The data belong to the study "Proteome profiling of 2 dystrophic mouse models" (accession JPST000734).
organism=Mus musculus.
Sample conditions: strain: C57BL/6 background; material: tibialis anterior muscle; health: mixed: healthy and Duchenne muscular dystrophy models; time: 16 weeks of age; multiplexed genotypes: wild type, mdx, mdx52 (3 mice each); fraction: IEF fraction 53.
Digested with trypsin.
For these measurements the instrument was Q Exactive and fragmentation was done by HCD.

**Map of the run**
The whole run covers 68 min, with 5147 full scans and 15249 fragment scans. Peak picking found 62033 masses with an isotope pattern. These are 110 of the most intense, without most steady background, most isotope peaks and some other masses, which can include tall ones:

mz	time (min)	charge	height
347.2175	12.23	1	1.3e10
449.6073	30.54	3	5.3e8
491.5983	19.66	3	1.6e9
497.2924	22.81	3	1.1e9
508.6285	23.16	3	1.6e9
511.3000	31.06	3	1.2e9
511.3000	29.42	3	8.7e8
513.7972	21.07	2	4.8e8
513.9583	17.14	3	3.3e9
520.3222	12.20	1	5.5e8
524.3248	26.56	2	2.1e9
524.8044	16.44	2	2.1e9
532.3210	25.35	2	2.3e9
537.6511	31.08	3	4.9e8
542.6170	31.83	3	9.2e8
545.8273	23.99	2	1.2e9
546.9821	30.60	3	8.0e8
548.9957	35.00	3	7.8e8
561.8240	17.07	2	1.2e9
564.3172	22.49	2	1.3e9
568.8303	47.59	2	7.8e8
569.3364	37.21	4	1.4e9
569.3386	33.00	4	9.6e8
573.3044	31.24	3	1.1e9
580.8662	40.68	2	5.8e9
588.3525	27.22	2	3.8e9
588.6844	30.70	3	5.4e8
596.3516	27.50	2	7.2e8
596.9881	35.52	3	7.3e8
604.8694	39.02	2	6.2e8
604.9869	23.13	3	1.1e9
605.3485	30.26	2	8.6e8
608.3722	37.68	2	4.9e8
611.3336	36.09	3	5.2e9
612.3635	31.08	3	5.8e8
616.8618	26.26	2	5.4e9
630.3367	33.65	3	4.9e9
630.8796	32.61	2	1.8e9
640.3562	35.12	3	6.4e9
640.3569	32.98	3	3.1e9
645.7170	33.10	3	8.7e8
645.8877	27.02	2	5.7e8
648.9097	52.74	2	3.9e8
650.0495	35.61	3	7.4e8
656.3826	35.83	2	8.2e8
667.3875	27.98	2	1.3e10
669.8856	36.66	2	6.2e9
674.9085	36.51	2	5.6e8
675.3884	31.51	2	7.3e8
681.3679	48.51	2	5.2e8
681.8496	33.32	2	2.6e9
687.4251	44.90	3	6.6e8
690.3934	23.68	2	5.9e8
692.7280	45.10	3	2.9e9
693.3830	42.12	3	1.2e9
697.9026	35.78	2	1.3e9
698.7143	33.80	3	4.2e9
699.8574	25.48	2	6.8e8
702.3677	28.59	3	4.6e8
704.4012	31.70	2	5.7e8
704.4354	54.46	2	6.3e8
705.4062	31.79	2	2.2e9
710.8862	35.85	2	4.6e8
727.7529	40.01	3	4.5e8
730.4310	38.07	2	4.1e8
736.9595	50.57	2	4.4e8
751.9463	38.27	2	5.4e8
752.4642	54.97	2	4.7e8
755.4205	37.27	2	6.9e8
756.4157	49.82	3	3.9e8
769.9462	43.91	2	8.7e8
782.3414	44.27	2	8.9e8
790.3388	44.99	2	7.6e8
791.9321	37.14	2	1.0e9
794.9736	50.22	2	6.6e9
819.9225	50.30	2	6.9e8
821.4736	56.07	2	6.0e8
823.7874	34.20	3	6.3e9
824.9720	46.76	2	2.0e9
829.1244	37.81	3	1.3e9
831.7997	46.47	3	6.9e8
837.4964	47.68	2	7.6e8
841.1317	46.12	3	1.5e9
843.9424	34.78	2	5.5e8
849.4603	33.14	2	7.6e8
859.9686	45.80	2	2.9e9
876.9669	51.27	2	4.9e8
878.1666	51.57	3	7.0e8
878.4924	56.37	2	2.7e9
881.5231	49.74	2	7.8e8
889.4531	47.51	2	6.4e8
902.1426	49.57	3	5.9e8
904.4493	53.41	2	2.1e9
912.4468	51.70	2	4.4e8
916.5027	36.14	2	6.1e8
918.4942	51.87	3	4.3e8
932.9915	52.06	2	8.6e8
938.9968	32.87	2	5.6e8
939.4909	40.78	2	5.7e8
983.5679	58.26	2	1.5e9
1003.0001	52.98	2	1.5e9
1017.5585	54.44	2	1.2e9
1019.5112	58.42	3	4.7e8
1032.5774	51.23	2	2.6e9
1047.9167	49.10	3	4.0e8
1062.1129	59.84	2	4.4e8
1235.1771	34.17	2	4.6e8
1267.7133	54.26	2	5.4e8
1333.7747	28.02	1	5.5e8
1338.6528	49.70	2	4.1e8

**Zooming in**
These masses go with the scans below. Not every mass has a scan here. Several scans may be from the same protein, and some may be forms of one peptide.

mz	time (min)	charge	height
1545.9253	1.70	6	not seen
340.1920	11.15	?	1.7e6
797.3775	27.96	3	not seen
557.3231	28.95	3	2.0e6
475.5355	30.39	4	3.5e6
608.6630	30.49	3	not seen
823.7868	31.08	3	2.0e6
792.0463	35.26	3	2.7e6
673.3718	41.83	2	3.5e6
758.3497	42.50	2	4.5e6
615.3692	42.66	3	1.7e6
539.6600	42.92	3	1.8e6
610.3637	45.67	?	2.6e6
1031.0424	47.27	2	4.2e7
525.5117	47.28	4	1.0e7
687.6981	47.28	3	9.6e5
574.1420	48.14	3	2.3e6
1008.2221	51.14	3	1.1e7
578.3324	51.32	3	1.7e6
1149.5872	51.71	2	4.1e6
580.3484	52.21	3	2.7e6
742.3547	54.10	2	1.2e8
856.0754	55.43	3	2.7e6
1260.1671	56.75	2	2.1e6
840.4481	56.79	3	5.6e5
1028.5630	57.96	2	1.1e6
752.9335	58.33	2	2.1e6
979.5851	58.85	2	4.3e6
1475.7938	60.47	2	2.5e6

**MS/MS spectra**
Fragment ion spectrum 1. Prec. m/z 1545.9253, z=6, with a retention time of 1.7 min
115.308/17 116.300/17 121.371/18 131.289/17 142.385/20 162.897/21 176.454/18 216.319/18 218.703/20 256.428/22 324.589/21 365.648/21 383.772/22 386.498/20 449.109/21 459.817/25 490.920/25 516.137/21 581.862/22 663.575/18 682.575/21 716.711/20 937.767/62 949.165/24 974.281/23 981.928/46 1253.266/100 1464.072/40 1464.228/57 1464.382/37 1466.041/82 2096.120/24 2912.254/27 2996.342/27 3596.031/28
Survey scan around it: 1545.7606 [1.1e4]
Labelled peaks: no ion series assigned
Sequence: unassigned

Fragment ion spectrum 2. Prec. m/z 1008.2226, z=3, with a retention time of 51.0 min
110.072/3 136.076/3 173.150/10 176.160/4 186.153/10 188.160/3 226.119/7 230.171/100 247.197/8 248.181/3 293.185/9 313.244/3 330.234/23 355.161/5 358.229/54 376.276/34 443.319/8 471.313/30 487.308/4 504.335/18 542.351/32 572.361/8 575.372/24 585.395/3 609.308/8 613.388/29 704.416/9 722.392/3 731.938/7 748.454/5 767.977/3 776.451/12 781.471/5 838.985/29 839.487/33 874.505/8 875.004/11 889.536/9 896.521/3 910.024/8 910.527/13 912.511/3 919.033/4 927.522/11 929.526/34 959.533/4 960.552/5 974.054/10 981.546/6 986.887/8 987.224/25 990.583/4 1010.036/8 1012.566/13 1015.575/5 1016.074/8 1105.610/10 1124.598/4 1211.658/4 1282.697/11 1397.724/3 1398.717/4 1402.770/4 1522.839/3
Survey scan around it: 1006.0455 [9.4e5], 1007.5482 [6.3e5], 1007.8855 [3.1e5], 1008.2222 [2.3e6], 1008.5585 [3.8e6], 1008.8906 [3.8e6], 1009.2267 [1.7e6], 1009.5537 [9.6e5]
Labelled peaks: 376.276 y1 +K(+229.16), 504.335 y2 +Q, 575.372 y3 +A, 704.416 y4 +E, 929.526 y6 +PQ, 959.533 y13 2+, 358.229 b1 +(+229.16)-Q, 471.313 b2 +L, 542.351 b3 +A, 613.388 b4 +A, 776.451 b5 +Y, 889.536 b6 +I, 990.583 b7 +T, 1105.610 b8 +D, 731.938 b9 2+ +K(+229.16), 781.471 b10 2+ +V, 838.985 b11 2+ +D, 874.505 b12 2+ +A, 910.024 b13 2+ +A, 974.054 b14 2+ +Q, 487.308 y2-NH3, 1012.566 y7-CH4SO, 1211.658 y9-CH4SO, 1282.697 y10-CH4SO, 1397.724 y11-CH4SO, 330.234 a1, 443.319 a2, 585.395 a4, 748.454 a5, 986.887 prec-CH4SO 3+, 226.119 internal-PQ, 355.161 internal-PQE, 572.361 internal-DK(+229.16)V, 136.076 Y immonium, 230.171 cleaved tag, 839.487 b11 2+ iso1, 875.004 b12 2+ iso1, 910.527 b13 2+ iso1, 987.224 prec-CH4SO 3+ iso1, 1398.717 y11-CH4SO iso1
Sequence: (+229.16)-QLAAYITDK(+229.16)VDAAQM(+15.99)PQEAQK(+229.16)
P(correct): 0.99

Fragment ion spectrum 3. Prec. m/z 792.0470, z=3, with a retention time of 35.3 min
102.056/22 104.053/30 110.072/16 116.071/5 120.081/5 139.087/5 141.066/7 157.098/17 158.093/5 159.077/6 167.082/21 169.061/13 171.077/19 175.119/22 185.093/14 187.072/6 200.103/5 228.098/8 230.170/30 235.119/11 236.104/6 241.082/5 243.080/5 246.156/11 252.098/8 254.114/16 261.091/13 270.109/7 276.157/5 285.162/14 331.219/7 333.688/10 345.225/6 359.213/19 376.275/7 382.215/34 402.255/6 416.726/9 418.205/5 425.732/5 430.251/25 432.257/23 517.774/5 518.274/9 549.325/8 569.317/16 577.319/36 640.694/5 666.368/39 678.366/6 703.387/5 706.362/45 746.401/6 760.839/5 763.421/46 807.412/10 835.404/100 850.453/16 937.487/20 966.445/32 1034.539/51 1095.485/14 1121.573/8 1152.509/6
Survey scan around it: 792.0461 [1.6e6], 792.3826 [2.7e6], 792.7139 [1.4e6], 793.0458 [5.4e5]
Labelled peaks: 175.119 y1 +R, 246.156 y2 +A, 345.225 y3 +V, 432.257 y4 +S, 569.317 y5 +H, 285.162 y5 2+, 666.368 y6 +P, 333.688 y6 2+, 763.421 y7 +P, 382.215 y7 2+, 850.453 y8 +S, 425.732 y8 2+, 937.487 y9 +S, 1034.539 y10 +P, 517.774 y10 2+, 1121.573 y11 +S, 359.213 b1 +(+229.16)-E, 430.251 b2 +A, 577.319 b3 +F, 706.362 b4 +E, 835.404 b5 +E, 966.445 b6 +M, 1095.485 b7 +E, 1152.509 b8 +G, 158.093 y1-NH3, 276.157 y5-H2O 2+, 746.401 y7-NH3, 416.726 y8-H2O 2+, 331.219 a1, 402.255 a2, 549.325 a3, 678.366 a4, 807.412 a5, 141.066 internal-GT-H2O, 157.098 internal-SP-CO, 159.077 internal-GT, 167.082 internal-SP-H2O, 169.061 internal-EG-H2O, 185.093 internal-SP, 187.072 internal-EG, 235.119 internal-PH, 243.080 internal-EM-H2O, 261.091 internal-EM, 518.274 internal-PPHSV, 102.056 E immonium, 104.053 M immonium, 110.072 H immonium, 120.081 F immonium, 230.170 cleaved tag
Sequence: (+229.16)-EAFEEMEGTSPSSPPHSVAR
P(correct): 0.99

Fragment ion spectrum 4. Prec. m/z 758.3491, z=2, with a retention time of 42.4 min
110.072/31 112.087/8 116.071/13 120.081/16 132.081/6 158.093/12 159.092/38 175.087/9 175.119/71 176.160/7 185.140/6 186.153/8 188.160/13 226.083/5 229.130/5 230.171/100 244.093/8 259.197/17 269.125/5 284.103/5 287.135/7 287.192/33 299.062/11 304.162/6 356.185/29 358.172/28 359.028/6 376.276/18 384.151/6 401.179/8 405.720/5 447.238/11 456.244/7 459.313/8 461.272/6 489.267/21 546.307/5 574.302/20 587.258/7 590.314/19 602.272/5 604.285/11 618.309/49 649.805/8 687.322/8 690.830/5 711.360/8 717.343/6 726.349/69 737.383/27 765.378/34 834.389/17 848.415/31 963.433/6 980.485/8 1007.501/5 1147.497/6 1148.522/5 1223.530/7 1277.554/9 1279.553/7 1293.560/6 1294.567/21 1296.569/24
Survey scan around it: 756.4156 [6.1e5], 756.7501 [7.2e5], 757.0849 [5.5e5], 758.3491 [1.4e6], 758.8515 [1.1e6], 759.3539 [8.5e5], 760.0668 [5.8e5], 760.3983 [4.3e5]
Labelled peaks: 175.119 y1 +R, 304.162 y2 +E, 604.285 y4 +WN, 287.192 b1 +(+229.16)-G, 489.267 b2 +W(+15.99), 618.309 b3 +E, 765.378 b4 +F, 158.093 y1-NH3, 287.135 y2-NH3, 401.179 y3-NH3, 587.258 y4-NH3, 687.322 y5-CH4SO, 834.389 y6-CH4SO, 963.433 y7-CH4SO, 848.415 b5-CH4SO, 259.197 a1, 461.272 a2, 590.314 a3, 737.383 a4, 726.349 prec-CH4SO 2+, 112.087 R-NH3 immonium, 120.081 F immonium, 159.092 W immonium, 230.171 cleaved tag
Sequence: (+229.16)-GW(+15.99)EFM(+15.99)WNER
P(correct): 0.90

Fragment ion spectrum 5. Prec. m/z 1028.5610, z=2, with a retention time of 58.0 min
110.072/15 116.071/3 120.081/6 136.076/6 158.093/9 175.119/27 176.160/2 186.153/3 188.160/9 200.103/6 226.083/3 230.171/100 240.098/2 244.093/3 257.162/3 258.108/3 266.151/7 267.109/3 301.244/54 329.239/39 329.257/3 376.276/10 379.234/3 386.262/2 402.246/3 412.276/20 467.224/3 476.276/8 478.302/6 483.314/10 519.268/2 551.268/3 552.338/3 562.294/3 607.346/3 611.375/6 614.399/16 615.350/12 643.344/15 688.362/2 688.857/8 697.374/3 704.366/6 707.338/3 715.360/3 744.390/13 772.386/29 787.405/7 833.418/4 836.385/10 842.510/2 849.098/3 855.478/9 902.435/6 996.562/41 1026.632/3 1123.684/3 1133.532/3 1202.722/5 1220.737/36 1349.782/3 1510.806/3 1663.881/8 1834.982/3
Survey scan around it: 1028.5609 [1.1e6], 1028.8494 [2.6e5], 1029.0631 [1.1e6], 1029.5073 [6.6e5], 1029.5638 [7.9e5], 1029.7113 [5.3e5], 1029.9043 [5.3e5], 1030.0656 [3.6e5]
Labelled peaks: 175.119 y1 +R, 402.246 y4 +GAV, 614.399 y6 +LV, 842.510 y8 +VE, 478.302 y9 2+ +L, 1026.632 y10 +A, 1123.684 y11 +P, 1220.737 y12 +P, 1349.782 y13 +E, 329.239 b1 +(+229.16)-V, 476.276 b2 +M(+15.99), 707.338 b4 +AC(+57.02), 836.385 b5 +E, 158.093 y1-NH3, 257.162 y2-NH3, 1202.722 y12-H2O, 1663.881 y16-CH4SO, 412.276 b2-CH4SO, 483.314 b3-CH4SO, 643.344 b4-CH4SO, 772.386 b5-CH4SO, 301.244 a1, 996.562 prec-CH4SO 2+, 266.151 internal-PPA, 379.234 internal-PPAL, 607.346 internal-PPALVE, 230.171 cleaved tag
Sequence: (+229.16)-VM(+15.99)AC(+57.02)EPPALVELVGAVR
P(correct): 0.99

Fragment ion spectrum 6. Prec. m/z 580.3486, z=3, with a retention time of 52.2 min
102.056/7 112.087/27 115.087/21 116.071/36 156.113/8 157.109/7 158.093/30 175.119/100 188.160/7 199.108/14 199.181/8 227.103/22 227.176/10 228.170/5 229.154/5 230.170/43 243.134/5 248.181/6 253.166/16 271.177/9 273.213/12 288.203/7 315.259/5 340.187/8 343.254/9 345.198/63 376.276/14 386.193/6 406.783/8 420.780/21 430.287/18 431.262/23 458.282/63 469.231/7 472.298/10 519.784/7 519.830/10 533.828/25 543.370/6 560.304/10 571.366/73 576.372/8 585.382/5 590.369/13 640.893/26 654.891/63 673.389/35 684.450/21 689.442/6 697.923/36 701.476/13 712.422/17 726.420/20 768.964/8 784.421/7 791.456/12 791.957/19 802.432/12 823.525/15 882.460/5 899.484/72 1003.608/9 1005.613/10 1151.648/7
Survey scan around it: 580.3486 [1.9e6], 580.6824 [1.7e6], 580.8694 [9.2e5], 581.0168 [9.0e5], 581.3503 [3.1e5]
Labelled peaks: 175.119 y1 +R, 288.203 y2 +L, 431.262 y3 +E(+14.02), 560.304 y4 +E, 673.389 y5 +L, 802.432 y6 +E, 899.484 y7 +P, 697.923 y11 2+, 345.198 b1 +(+229.16)-D, 458.282 b2 +I, 571.366 b3 +L, 684.450 b4 +L, 420.780 b5 2+ +R, 533.828 b7 2+ +PE, 590.369 b8 2+ +L, 654.891 b9 2+ +E, 726.420 b10 2+ +E(+14.02), 157.109 y1-H2O, 158.093 y1-NH3, 271.177 y2-NH3, 784.421 y6-H2O, 882.460 y7-NH3, 519.784 y8-NH3 2+, 1151.648 y9-NH3, 823.525 b5-NH3, 430.287 a2, 543.370 a3, 199.108 internal-PE-CO, 199.181 internal-IL-CO, 227.103 internal-PE, 227.176 internal-IL, 243.134 internal-EL, 340.187 internal-PEL, 386.193 internal-LEE(+14.02), 469.231 internal-PELE, 102.056 E immonium, 112.087 R-NH3 immonium, 230.170 cleaved tag
Sequence: (+229.16)-DILLRPELEE(+14.02)LR
P(correct): 0.90

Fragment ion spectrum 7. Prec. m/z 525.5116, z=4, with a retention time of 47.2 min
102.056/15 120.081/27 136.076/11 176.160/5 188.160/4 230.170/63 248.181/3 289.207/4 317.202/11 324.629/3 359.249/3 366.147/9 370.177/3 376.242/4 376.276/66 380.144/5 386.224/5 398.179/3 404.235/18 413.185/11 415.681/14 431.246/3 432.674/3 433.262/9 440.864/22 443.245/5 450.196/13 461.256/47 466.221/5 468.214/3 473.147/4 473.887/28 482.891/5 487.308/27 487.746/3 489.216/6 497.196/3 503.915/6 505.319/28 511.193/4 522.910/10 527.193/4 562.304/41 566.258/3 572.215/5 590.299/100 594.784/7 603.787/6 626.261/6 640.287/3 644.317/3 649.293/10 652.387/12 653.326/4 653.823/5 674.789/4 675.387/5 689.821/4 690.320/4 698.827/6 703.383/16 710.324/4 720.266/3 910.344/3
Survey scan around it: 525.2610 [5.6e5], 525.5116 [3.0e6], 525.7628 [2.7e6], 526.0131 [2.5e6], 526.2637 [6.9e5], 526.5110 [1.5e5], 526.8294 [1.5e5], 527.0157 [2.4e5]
Labelled peaks: no ion series assigned
Sequence: none found

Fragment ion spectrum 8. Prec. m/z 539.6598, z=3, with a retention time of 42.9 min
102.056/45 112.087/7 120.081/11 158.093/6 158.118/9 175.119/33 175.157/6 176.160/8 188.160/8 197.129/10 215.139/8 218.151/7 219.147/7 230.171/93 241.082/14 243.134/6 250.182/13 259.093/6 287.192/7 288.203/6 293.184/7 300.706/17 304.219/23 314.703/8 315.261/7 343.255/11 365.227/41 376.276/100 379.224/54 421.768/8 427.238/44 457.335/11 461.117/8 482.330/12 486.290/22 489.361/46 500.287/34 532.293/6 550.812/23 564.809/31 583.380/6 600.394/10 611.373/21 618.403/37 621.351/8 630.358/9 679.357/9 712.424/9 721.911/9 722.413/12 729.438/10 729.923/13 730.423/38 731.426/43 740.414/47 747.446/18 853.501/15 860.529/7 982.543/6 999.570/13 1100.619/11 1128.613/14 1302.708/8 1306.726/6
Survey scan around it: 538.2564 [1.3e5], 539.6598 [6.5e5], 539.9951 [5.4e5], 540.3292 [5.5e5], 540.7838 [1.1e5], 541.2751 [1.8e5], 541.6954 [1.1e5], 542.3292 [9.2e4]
Labelled peaks: 376.276 y1 +K(+229.16), 489.361 y2 +L, 618.403 y3 +E, 747.446 y4 +E, 860.529 y5 +I, 343.255 b1 +(+229.16)-L, 250.182 b2 2+ +R, 314.703 b3 2+ +E, 379.224 b4 2+ +E, 999.570 b6 +IE, 500.287 b6 2+, 1128.613 b7 +E, 564.809 b7 2+, 621.351 b8 2+ +L, 600.394 y3-H2O, 729.438 y4-H2O, 730.423 y4-NH3, 486.290 y6-H2O 2+, 550.812 y7-H2O 2+, 482.330 b2-NH3, 611.373 b3-NH3, 740.414 b4-NH3, 853.501 b5-NH3, 982.543 b6-NH3, 315.261 a1, 1100.619 a7, 215.139 internal-EI-CO, 241.082 internal-EE-H2O, 243.134 internal-EI, 259.093 internal-EE, 102.056 E immonium, 112.087 R-NH3 immonium, 230.171 cleaved tag
Sequence: (+229.16)-LREEIEELK(+229.16)
P(correct): 0.99

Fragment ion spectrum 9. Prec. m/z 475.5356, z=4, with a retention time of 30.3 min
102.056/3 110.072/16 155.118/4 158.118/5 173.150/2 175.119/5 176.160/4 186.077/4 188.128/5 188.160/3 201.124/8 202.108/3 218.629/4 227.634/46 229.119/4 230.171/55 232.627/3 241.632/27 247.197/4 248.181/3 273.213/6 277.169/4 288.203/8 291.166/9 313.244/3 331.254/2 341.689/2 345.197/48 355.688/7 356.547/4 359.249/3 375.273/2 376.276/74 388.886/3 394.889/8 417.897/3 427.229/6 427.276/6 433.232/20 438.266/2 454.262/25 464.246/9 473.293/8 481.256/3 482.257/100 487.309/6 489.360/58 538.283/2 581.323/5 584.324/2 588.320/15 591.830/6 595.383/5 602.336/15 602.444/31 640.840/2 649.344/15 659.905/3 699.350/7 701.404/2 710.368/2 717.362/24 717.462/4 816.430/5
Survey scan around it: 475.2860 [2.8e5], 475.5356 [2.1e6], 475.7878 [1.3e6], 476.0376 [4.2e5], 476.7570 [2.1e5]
Labelled peaks: 376.276 y1 +K(+229.16), 489.360 y2 +I, 602.444 y3 +I, 595.383 y6 2+ +K(+229.16)DD, 659.905 y7 2+ +E, 473.293 y8 3+ +V, 345.197 b1 +(+229.16)-D, 482.257 b2 +H, 241.632 b2 2+, 581.323 b3 +V, 291.166 b3 2+, 710.368 b4 +E, 355.688 b4 2+, 356.547 b5 3+ +K(+229.16), 591.830 b6 2+ +D, 394.889 b6 3+, 649.344 b7 2+ +D, 433.232 b7 3+, 359.249 y1-NH3, 464.246 b2-H2O, 232.627 b2-H2O 2+, 454.262 a2, 201.124 internal-VE-CO, 229.119 internal-VE, 487.309 internal-EK(+229.16), 584.324 internal-EK(+229.16)D-H2O, 588.320 internal-K(+229.16)DD, 602.336 internal-EK(+229.16)D, 701.404 internal-VEK(+229.16)D, 717.362 internal-EK(+229.16)DD, 102.056 E immonium, 110.072 H immonium, 230.171 cleaved tag
Sequence: (+229.16)-DHVEK(+229.16)DDIIK(+229.16)
P(correct): 0.99

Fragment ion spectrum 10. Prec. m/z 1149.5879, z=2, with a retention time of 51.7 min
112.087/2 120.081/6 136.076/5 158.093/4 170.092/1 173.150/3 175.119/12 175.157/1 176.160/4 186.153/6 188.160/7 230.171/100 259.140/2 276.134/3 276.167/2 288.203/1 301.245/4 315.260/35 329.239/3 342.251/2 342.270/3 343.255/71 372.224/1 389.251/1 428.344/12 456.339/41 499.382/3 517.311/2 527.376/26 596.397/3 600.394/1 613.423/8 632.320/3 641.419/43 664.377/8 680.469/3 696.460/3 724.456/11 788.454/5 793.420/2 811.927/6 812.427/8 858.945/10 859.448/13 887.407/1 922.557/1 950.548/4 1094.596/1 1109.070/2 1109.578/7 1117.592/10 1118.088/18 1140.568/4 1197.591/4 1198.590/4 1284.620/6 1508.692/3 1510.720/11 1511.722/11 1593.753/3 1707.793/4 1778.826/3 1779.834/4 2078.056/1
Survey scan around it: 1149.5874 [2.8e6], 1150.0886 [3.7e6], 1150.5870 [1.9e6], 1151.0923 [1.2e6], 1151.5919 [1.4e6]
Labelled peaks: 175.119 y1 +R, 276.167 y2 +T, 389.251 y3 +L, 517.311 y4 +Q, 664.377 y5 +F, 793.420 y6 +E, 1140.568 y9 +PSY, 1197.591 y10 +G, 1284.620 y11 +S, 1510.720 y13 +PE, 343.255 b1 +(+229.16)-L, 456.339 b2 +I, 527.376 b3 +A, 641.419 b4 +N, 788.454 b5 +M(+15.99), 158.093 y1-NH3, 259.140 y2-NH3, 372.224 y3-NH3, 1593.753 y14-CH4SO, 1707.793 y15-CH4SO, 1778.826 y16-CH4SO, 724.456 b5-CH4SO, 950.548 b7-CH4SO, 315.260 a1, 428.344 a2, 499.382 a3, 613.423 a4, 1117.592 prec-CH4SO 2+, 276.134 internal-FQ, 112.087 R-NH3 immonium, 120.081 F immonium, 136.076 Y immonium, 230.171 cleaved tag, 1118.088 prec-CH4SO 2+ iso1, 1198.590 y10 iso1, 1511.722 y13 iso1, 1779.834 y16-CH4SO iso1
Sequence: (+229.16)-LIANM(+15.99)PESGPSYEFQLTR
P(correct): 0.99

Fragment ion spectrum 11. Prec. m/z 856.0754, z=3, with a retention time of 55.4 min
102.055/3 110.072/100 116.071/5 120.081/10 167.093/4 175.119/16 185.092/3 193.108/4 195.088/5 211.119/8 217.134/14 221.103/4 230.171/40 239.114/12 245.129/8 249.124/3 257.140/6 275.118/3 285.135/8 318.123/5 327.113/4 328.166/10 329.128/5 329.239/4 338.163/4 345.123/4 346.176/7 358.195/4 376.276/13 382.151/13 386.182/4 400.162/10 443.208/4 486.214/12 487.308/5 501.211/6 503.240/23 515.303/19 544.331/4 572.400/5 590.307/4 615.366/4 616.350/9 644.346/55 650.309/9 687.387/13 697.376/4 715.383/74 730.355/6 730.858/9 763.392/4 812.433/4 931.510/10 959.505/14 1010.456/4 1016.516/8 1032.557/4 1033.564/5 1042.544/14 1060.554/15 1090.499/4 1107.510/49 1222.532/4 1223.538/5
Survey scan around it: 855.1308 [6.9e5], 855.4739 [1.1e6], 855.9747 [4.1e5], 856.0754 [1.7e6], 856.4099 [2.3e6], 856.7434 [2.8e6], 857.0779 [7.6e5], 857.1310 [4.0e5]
Labelled peaks: 175.119 y1 +R, 503.240 y4 +PAC(+57.02), 650.309 y5 +F, 763.392 y6 +L, 1010.456 y8 +SC(+57.02), 1107.510 y9 +P, 1222.532 y10 +D, 515.303 b2 +(+229.16)-GK(+100.02), 644.346 b3 +E, 715.383 b4 +A, 358.195 b4 2+, 812.433 b5 +P, 959.505 b6 +F, 1060.554 b7 +T, 730.355 b10 2+ +HFD, 318.123 y2-NH3, 486.214 y4-NH3, 697.376 b4-H2O, 1042.544 b7-H2O, 590.307 b8-H2O 2+, 487.308 a2, 616.350 a3, 687.387 a4, 931.510 a6, 1032.557 a7, 185.092 internal-PS, 211.119 internal-TH-CO, 217.134 internal-PF-CO, 221.103 internal-TH-H2O, 239.114 internal-TH, 245.129 internal-PF, 249.124 internal-FT, 257.140 internal-HF-CO, 285.135 internal-HF, 327.113 internal-PSC(+57.02)-H2O, 328.166 internal-PFT-H2O, 329.128 internal-PAC(+57.02), 345.123 internal-PSC(+57.02), 346.176 internal-PFT, 386.182 internal-FTH, 400.162 internal-HFD, 501.211 internal-THFD, 102.055 E immonium, 110.072 H immonium, 120.081 F immonium, 230.171 cleaved tag, 730.858 b10 2+ iso1, 1223.538 y10 iso1
Sequence: (+229.16)-GK(+100.02)EAPFTHFDPSC(+57.02)LFPAC(+57.02)R
P(correct): 0.90

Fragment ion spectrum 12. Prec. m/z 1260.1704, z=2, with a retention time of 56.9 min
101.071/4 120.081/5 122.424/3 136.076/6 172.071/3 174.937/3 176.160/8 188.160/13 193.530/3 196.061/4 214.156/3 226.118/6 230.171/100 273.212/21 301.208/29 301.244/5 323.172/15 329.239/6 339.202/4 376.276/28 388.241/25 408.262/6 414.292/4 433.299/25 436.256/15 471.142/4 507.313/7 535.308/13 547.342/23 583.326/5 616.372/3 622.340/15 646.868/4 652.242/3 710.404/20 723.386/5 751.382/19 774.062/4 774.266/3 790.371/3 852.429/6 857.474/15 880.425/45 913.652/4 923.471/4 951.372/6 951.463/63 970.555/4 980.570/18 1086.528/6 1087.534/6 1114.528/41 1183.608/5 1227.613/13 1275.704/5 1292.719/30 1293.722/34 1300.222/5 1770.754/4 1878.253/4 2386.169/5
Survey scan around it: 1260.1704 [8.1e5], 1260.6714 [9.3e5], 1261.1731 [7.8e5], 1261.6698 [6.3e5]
Labelled peaks: 376.276 y1 +K(+229.16), 433.299 y2 +G, 547.342 y3 +N, 710.404 y4 +Y, 857.474 y5 +F, 970.555 y6 +I, 1292.719 y9 +PPQ, 646.868 y9 2+, 301.208 b1 +(+229.16)-A, 388.241 b2 +S, 535.308 b3 +F, 622.340 b4 +S, 751.382 b5 +E, 880.425 b6 +E, 951.463 b7 +A, 1114.528 b8 +Y, 1227.613 b9 +I, 1275.704 y9-NH3, 273.212 a1, 507.313 a3, 723.386 a5, 852.429 a6, 923.471 a7, 1086.528 a8, 172.071 internal-NG, 226.118 internal-PQ, 323.172 internal-PPQ, 339.202 internal-PQI, 436.256 internal-IPPQ, 583.326 internal-PPQIF, 101.071 Q immonium, 120.081 F immonium, 136.076 Y immonium, 230.171 cleaved tag, 1087.534 a8 iso1, 1293.722 y9 iso1
Sequence: (+229.16)-ASFSEEAYIPPQIFYNGK(+229.16)
P(correct): 0.99

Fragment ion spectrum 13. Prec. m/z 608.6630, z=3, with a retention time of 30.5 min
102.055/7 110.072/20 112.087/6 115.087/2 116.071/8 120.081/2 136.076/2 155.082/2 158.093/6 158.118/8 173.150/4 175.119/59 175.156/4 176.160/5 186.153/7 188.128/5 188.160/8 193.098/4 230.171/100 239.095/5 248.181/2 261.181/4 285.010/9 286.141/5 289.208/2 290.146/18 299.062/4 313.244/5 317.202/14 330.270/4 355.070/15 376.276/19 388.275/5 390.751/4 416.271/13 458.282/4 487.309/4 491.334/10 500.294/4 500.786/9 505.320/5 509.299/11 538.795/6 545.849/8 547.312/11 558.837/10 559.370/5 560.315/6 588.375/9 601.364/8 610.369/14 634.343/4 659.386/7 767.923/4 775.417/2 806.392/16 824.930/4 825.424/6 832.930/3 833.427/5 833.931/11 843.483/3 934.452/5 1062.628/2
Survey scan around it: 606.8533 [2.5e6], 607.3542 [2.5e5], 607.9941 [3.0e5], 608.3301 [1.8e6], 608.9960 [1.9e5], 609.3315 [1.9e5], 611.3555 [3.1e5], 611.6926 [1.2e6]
Labelled peaks: 175.119 y1 +R, 290.146 y2 +D, 509.299 y6 2+, 317.202 b1 +(+229.16)-S, 416.271 b2 +V, 547.312 b3 +M, 634.343 b4 +S, 806.392 b6 +GD, 934.452 b7 +Q, 824.930 b11 2+, 158.093 y1-NH3, 500.294 y6-H2O 2+, 500.786 y6-NH3 2+, 289.208 a1, 388.275 a2, 102.055 E immonium, 112.087 R-NH3 immonium, 230.171 cleaved tag
Sequence: (+229.16)-SVMSGDQLK(+229.16)EDR at M+1
P(correct): 0.99

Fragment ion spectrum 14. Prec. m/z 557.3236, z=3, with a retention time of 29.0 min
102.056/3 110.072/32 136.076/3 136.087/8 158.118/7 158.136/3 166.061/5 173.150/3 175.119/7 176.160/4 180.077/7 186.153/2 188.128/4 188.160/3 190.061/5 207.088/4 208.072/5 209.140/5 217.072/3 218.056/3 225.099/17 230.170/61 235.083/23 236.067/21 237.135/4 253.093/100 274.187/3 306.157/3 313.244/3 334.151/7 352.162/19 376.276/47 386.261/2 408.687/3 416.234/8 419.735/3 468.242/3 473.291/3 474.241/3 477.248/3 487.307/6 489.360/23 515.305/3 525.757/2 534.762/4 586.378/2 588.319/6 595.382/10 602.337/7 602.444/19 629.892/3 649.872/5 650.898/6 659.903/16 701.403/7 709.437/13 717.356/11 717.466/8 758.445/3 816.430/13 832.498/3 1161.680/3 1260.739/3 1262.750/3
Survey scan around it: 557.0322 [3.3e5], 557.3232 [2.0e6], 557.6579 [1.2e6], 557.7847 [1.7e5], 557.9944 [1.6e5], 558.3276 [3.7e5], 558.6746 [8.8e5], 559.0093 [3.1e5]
Against scan 9, the neutral mass is about 229.16 Da lighter. Shared peaks include scan 9's y1, y2, y3, y6 2+, y7 2+ and y8 3+. Shifted by that mass, divided by the ion's charge: that scan's b2 to 253.093, b3 to 352.162, b6 2+ to 477.248, b7 2+ to 534.762.
Labelled peaks: 376.276 y1 +K(+229.16), 489.360 y2 +I, 602.444 y3 +I, 717.466 y4 +D, 832.498 y5 +D, 595.382 y6 2+ +K(+229.16), 659.903 y7 2+ +E, 709.437 y8 2+ +V, 473.291 y8 3+, 253.093 b2 +DH, 352.162 b3 +V, 419.735 b5 2+ +EK(+229.16), 477.248 b6 2+ +D, 534.762 b7 2+ +D, 586.378 y6-H2O 2+, 650.898 y7-H2O 2+, 235.083 b2-H2O, 334.151 b3-H2O, 468.242 b6-H2O 2+, 525.757 b7-H2O 2+, 225.099 a2, 209.140 internal-HV-CO, 237.135 internal-HV, 487.307 internal-EK(+229.16), 588.319 internal-K(+229.16)DD, 602.337 internal-EK(+229.16)D, 701.403 internal-VEK(+229.16)D, 102.056 E immonium, 110.072 H immonium, 230.170 cleaved tag
Sequence: DHVEK(+229.16)DDIIK(+229.16)
P(correct): 0.99

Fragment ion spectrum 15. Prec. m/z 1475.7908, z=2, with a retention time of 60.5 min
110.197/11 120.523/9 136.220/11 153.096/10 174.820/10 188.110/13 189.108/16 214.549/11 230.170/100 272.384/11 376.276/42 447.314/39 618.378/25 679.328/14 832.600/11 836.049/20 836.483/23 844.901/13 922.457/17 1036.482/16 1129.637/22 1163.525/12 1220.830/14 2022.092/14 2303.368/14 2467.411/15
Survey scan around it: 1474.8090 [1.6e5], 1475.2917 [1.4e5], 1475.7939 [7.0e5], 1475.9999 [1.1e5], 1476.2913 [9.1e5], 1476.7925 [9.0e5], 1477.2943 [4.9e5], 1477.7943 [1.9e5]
Labelled peaks: no ion series assigned
Sequence: no peptide assigned

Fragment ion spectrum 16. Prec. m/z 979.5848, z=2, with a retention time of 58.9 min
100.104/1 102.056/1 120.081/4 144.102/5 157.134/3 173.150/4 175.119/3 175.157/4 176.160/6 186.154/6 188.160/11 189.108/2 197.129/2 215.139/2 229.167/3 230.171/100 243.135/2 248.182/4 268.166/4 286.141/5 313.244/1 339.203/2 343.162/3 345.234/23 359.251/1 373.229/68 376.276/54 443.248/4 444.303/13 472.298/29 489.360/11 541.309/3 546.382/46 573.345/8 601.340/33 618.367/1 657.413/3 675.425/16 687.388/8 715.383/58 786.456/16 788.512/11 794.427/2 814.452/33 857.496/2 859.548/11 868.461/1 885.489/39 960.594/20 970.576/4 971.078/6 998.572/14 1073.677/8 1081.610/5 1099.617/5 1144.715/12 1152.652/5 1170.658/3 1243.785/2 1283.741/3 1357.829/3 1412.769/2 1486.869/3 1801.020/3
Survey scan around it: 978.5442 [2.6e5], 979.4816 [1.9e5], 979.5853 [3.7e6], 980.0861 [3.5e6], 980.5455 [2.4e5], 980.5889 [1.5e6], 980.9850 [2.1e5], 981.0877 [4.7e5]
Labelled peaks: 376.276 y1 +K(+229.16), 489.360 y2 +L, 546.382 y3 +G, 675.425 y4 +E, 788.512 y5 +L, 859.548 y6 +A, 960.594 y7 +T, 1073.677 y8 +I, 1144.715 y9 +A, 1243.785 y10 +V, 1357.829 y11 +N, 1486.869 y12 +E, 373.229 b1 +(+229.16)-E(+14.02), 472.298 b2 +V, 601.340 b3 +E, 715.383 b4 +N, 814.452 b5 +V, 885.489 b6 +A, 998.572 b7 +I, 1099.617 b8 +T, 1170.658 b9 +A, 1283.741 b10 +L, 359.251 y1-NH3, 657.413 y4-H2O, 868.461 b6-NH3, 1081.610 b8-H2O, 1152.652 b9-H2O, 345.234 a1, 444.303 a2, 573.345 a3, 687.388 a4, 786.456 a5, 857.496 a6, 970.576 prec-H2O 2+, 971.078 prec-NH3 2+, 197.129 internal-IT-H2O, 215.139 internal-IT, 243.135 internal-LE, 343.162 internal-VEN, 102.056 E immonium, 230.171 cleaved tag
Sequence: (+229.16)-E(+14.02)VENVAITALEGLK(+229.16)
P(correct): 0.90

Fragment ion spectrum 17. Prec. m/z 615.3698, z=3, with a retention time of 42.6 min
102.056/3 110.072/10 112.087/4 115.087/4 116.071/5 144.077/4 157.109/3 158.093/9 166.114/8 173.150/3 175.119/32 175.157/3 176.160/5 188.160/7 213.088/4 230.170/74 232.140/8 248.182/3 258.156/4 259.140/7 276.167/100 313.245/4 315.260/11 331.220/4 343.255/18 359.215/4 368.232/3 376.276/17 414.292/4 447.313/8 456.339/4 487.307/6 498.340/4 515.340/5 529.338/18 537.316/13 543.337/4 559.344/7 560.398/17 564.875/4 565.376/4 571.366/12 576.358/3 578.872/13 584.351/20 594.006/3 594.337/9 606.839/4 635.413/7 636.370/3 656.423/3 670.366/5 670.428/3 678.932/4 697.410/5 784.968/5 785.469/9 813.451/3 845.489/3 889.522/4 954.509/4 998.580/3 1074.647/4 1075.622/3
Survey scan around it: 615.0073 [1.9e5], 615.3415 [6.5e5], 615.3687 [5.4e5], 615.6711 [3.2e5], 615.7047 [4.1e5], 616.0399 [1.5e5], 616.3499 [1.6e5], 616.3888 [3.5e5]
Labelled peaks: 175.119 y1 +R, 276.167 y2 +T, 343.255 b1 +(+229.16)-L, 456.339 b2 +I, 571.366 b3 +D, 529.338 b5 2+ +K(+229.16)E, 578.872 b6 2+ +V, 635.413 b7 2+ +I, 678.932 b8 2+ +S, 784.968 b10 2+ +PD, 157.109 y1-H2O, 158.093 y1-NH3, 258.156 y2-H2O, 259.140 y2-NH3, 315.260 a1, 213.088 internal-PD, 487.307 internal-K(+229.16)E, 102.056 E immonium, 112.087 R-NH3 immonium, 230.170 cleaved tag, 785.469 b10 2+ iso1
Sequence: (+229.16)-LIDK(+229.16)EVISPDTR
P(correct): 0.99

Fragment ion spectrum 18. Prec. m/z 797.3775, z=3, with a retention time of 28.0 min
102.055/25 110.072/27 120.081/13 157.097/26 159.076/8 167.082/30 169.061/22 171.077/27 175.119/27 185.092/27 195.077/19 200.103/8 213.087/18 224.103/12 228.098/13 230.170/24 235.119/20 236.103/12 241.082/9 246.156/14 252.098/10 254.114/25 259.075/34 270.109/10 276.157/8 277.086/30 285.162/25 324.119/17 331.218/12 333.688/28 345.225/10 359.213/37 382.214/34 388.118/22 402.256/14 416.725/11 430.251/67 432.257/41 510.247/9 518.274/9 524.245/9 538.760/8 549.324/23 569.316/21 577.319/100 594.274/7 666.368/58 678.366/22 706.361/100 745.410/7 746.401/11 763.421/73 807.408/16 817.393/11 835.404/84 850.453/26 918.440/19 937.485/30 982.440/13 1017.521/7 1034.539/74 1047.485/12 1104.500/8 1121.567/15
Against scan 3, the neutral mass is about 15.99 Da heavier. Shared peaks include scan 3's y6, y6 2+, y7, y7 2+, y8, y9, y10 and y11. Shifted by that mass: that scan's b6 to 982.440.
Labelled peaks: 175.119 y1 +R, 246.156 y2 +A, 345.225 y3 +V, 432.257 y4 +S, 569.316 y5 +H, 285.162 y5 2+, 666.368 y6 +P, 333.688 y6 2+, 763.421 y7 +P, 382.214 y7 2+, 850.453 y8 +S, 937.485 y9 +S, 1034.539 y10 +P, 1121.567 y11 +S, 359.213 b1 +(+229.16)-E, 430.251 b2 +A, 577.319 b3 +F, 706.361 b4 +E, 835.404 b5 +E, 982.440 b6 +M(+15.99), 276.157 y5-H2O 2+, 745.410 y7-H2O, 746.401 y7-NH3, 416.725 y8-H2O 2+, 1017.521 y10-NH3, 817.393 b5-H2O, 918.440 b6-CH4SO, 1047.485 b7-CH4SO, 1104.500 b8-CH4SO, 331.218 a1, 402.256 a2, 549.324 a3, 678.366 a4, 807.408 a5, 157.097 internal-SP-CO, 159.076 internal-GT, 167.082 internal-SP-H2O, 185.092 internal-SP, 235.119 internal-PH, 259.075 internal-EM(+15.99)-H2O, 277.086 internal-EM(+15.99), 518.274 internal-PPHSV, 102.055 E immonium, 110.072 H immonium, 120.081 F immonium, 230.170 cleaved tag
Sequence: (+229.16)-EAFEEM(+15.99)EGTSPSSPPHSVAR
P(correct): 0.99

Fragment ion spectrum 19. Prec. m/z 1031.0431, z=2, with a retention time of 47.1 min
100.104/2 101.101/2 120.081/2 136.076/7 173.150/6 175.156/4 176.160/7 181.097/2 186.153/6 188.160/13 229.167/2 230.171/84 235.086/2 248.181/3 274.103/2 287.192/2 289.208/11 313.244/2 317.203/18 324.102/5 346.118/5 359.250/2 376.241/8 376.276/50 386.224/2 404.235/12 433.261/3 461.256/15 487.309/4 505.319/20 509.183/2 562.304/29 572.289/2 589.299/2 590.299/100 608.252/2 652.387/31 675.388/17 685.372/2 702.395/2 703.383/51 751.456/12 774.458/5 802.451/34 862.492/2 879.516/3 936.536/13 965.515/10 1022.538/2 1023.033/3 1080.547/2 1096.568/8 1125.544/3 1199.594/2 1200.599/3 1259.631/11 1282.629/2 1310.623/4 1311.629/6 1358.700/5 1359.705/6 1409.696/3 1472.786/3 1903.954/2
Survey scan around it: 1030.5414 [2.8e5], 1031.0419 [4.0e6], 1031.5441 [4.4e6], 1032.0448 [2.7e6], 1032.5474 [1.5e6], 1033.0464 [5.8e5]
Labelled peaks: 376.276 y1 +K(+229.16), 505.319 y2 +E, 652.387 y3 +F, 751.456 y4 +V, 879.516 y5 +Q, 936.536 y6 +G, 1096.568 y7 +C(+57.02), 1259.631 y8 +Y, 1358.700 y9 +V, 317.203 b1 +(+229.16)-S, 404.235 b2 +S, 461.256 b3 +G, 590.299 b4 +E, 703.383 b5 +I, 802.451 b6 +V, 965.515 b7 +Y, 1125.544 b8 +C(+57.02), 1310.623 b10 +GQ, 1409.696 b11 +V, 359.250 y1-NH3, 487.309 y2-H2O, 862.492 y5-NH3, 386.224 b2-H2O, 572.289 b4-H2O, 685.372 b5-H2O, 289.208 a1, 376.241 a2, 433.261 a3, 562.304 a4, 675.388 a5, 774.458 a6, 1282.629 a10, 274.103 internal-SGE, 324.102 internal-YC(+57.02), 346.118 internal-C(+57.02)GQ, 509.183 internal-YC(+57.02)GQ, 120.081 F immonium, 136.076 Y immonium, 230.171 cleaved tag, 1311.629 b10 iso1, 1359.705 y9 iso1
Sequence: (+229.16)-SSGEIVYC(+57.02)GQVFEK(+229.16)
P(correct): 0.99

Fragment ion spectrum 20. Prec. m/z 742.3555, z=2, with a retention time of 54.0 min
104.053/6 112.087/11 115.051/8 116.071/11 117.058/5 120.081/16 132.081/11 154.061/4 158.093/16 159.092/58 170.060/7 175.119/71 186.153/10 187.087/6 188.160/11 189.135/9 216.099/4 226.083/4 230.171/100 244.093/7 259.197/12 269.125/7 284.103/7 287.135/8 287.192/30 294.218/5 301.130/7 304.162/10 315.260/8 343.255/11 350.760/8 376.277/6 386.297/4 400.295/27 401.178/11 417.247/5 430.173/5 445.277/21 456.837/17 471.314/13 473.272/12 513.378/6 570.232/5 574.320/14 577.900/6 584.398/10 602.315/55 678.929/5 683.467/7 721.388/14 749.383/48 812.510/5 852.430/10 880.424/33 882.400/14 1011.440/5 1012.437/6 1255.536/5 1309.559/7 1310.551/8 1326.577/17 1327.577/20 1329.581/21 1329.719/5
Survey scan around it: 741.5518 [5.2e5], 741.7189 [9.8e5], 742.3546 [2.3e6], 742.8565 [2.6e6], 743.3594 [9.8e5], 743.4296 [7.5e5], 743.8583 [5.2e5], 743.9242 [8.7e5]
Against scan 4, the neutral mass is about 31.99 Da lighter. Recurring here: that scan's b1, y1 and y2.
Labelled peaks: 175.119 y1 +R, 304.162 y2 +E, 882.400 y6, 1011.440 y7 +E, 287.192 b1 +(+229.16)-G, 473.272 b2 +W, 602.315 b3 +E, 749.383 b4 +F, 880.424 b5 +M, 158.093 y1-NH3, 287.135 y2-NH3, 401.178 y3-NH3, 259.197 a1, 445.277 a2, 574.320 a3, 721.388 a4, 852.430 a5, 216.099 internal-NE-CO, 226.083 internal-NE-H2O, 244.093 internal-NE, 301.130 internal-WN, 430.173 internal-WNE, 104.053 M immonium, 112.087 R-NH3 immonium, 120.081 F immonium, 159.092 W immonium, 230.171 cleaved tag, 1012.437 y7 iso1
Sequence: (+229.16)-GWEFMWNER
P(correct): 0.99

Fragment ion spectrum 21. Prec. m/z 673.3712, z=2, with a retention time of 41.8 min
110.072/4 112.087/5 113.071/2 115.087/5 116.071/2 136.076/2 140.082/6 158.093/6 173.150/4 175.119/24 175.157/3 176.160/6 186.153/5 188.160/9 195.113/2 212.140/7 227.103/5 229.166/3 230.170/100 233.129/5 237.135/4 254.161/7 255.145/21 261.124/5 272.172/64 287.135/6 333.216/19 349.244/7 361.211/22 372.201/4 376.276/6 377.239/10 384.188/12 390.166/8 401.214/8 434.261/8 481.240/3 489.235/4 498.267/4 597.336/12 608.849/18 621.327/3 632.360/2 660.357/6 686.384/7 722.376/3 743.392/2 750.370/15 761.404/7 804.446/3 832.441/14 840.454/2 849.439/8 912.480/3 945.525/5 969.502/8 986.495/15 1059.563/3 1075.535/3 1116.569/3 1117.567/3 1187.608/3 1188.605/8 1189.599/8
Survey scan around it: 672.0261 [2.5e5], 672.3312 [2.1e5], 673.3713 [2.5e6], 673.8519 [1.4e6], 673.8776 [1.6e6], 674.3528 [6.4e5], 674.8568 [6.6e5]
Labelled peaks: 401.214 y3 +PRE, 686.384 y6 +TAI, 912.480 y8 +PE, 969.502 y9 +G, 377.239 b1 +(+229.16)-F, 434.261 b2 +G, 660.357 b4 +PE, 761.404 b5 +T, 832.441 b6 +A, 945.525 b7 +I, 287.135 y2-NH3, 384.188 y3-NH3, 743.392 b5-H2O, 349.244 a1, 632.360 a4, 804.446 a6, 112.087 R-NH3 immonium, 230.170 cleaved tag
Sequence: (+229.16)-FGPETAIPRE
P(correct): 0.99

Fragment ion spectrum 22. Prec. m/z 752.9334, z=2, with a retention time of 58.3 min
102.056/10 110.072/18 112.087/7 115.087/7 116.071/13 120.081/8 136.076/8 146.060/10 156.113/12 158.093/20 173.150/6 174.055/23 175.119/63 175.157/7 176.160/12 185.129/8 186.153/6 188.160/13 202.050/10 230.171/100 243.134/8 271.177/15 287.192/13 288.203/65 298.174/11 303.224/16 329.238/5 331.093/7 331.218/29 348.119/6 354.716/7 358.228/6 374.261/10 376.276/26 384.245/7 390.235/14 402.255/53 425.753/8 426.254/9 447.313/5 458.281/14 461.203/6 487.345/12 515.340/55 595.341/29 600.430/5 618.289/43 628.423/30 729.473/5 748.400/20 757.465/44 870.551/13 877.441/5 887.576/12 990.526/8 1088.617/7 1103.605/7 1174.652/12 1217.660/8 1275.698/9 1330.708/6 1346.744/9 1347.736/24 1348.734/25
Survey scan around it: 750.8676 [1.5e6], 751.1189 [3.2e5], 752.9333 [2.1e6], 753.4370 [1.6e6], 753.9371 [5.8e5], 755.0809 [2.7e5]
Labelled peaks: 175.119 y1 +R, 288.203 y2 +L, 748.400 y5 +LW(+31.99)E, 877.441 y6 +E, 990.526 y7 +L, 1103.605 y8 +L, 1174.652 y9 +A, 331.218 b1 +(+229.16)-T, 402.255 b2 +A, 515.340 b3 +L, 628.423 b4 +L, 757.465 b5 +E, 870.551 b6 +L, 1088.617 b7 +W(+31.99), 1217.660 b8 +E, 158.093 y1-NH3, 271.177 y2-NH3, 618.289 y4-NH3, 384.245 b2-H2O, 303.224 a1, 374.261 a2, 487.345 a3, 600.430 a4, 729.473 a5, 185.129 internal-AL, 243.134 internal-LE, 348.119 internal-W(+31.99)E, 461.203 internal-ELW(+31.99), 102.056 E immonium, 112.087 R-NH3 immonium, 230.171 cleaved tag
Sequence: (+229.16)-TALLELW(+31.99)ELR
P(correct): 0.90

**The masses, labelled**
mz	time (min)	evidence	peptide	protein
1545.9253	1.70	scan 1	not assigned	-
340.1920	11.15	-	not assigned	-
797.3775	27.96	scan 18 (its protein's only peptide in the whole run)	(+229.16)-EAFEEM(+15.99)EGTSPSSPPHSVAR	Tns1 (rests on one peptide)
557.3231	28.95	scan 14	DHVEK(+229.16)DDIIK(+229.16)	Klhl41
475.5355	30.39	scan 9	(+229.16)-DHVEK(+229.16)DDIIK(+229.16)	Klhl41
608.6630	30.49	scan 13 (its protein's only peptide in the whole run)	(+229.16)-SVMSGDQLK(+229.16)EDR at M+1	Gapvd1 (rests on one peptide)
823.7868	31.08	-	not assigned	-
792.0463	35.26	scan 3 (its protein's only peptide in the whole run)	(+229.16)-EAFEEMEGTSPSSPPHSVAR	Tns1 (rests on one peptide)
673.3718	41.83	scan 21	(+229.16)-FGPETAIPRE	Coq10a
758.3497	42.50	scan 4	(+229.16)-GW(+15.99)EFM(+15.99)WNER	Ckmt2 (or a close relative)
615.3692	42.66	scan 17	(+229.16)-LIDK(+229.16)EVISPDTR	Cyb5r3
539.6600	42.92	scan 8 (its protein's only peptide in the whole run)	(+229.16)-LREEIEELK(+229.16)	Uso1 (rests on one peptide)
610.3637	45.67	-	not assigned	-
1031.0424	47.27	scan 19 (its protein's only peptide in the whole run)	(+229.16)-SSGEIVYC(+57.02)GQVFEK(+229.16)	Rpl18a (rests on one peptide)
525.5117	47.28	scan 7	not assigned	-
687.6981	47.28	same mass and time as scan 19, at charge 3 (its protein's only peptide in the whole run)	(+229.16)-SSGEIVYC(+57.02)GQVFEK(+229.16)	Rpl18a (rests on one peptide)
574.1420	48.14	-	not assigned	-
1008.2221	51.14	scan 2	(+229.16)-QLAAYITDK(+229.16)VDAAQM(+15.99)PQEAQK(+229.16)	Dmd
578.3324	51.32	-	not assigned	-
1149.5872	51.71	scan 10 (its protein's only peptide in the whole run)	(+229.16)-LIANM(+15.99)PESGPSYEFQLTR	Ero1a (rests on one peptide)
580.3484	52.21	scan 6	(+229.16)-DILLRPELEE(+14.02)LR	Cyb5r3
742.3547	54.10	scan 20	(+229.16)-GWEFMWNER	Ckmt2 (or a close relative)
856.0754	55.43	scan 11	(+229.16)-GK(+100.02)EAPFTHFDPSC(+57.02)LFPAC(+57.02)R	Ca3
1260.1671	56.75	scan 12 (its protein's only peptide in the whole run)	(+229.16)-ASFSEEAYIPPQIFYNGK(+229.16)	Rnf123 (rests on one peptide)
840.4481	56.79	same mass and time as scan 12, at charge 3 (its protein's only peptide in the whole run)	(+229.16)-ASFSEEAYIPPQIFYNGK(+229.16)	Rnf123 (rests on one peptide)
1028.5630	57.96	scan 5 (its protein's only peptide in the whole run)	(+229.16)-VM(+15.99)AC(+57.02)EPPALVELVGAVR	Ssc5d (rests on one peptide)
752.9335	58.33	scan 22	(+229.16)-TALLELW(+31.99)ELR	Sptan1
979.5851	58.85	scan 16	(+229.16)-E(+14.02)VENVAITALEGLK(+229.16)	Ckmt2
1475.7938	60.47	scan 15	not assigned	-

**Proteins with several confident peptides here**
- Scans 4, 16 and 20: 2 peptides of Creatine kinase S-type, mitochondrial (Ckmt2, Q6P8J7). These scans cover residues 187-200 and 302-310 of its 419 residues. 1 of the peptides could also come from a close relative.
- Scans 6 and 17: 2 peptides of NADH-cytochrome b5 reductase 3 (Cyb5r3, Q9DCN2). These scans cover residues 47-58 and 215-226 of its 301 residues.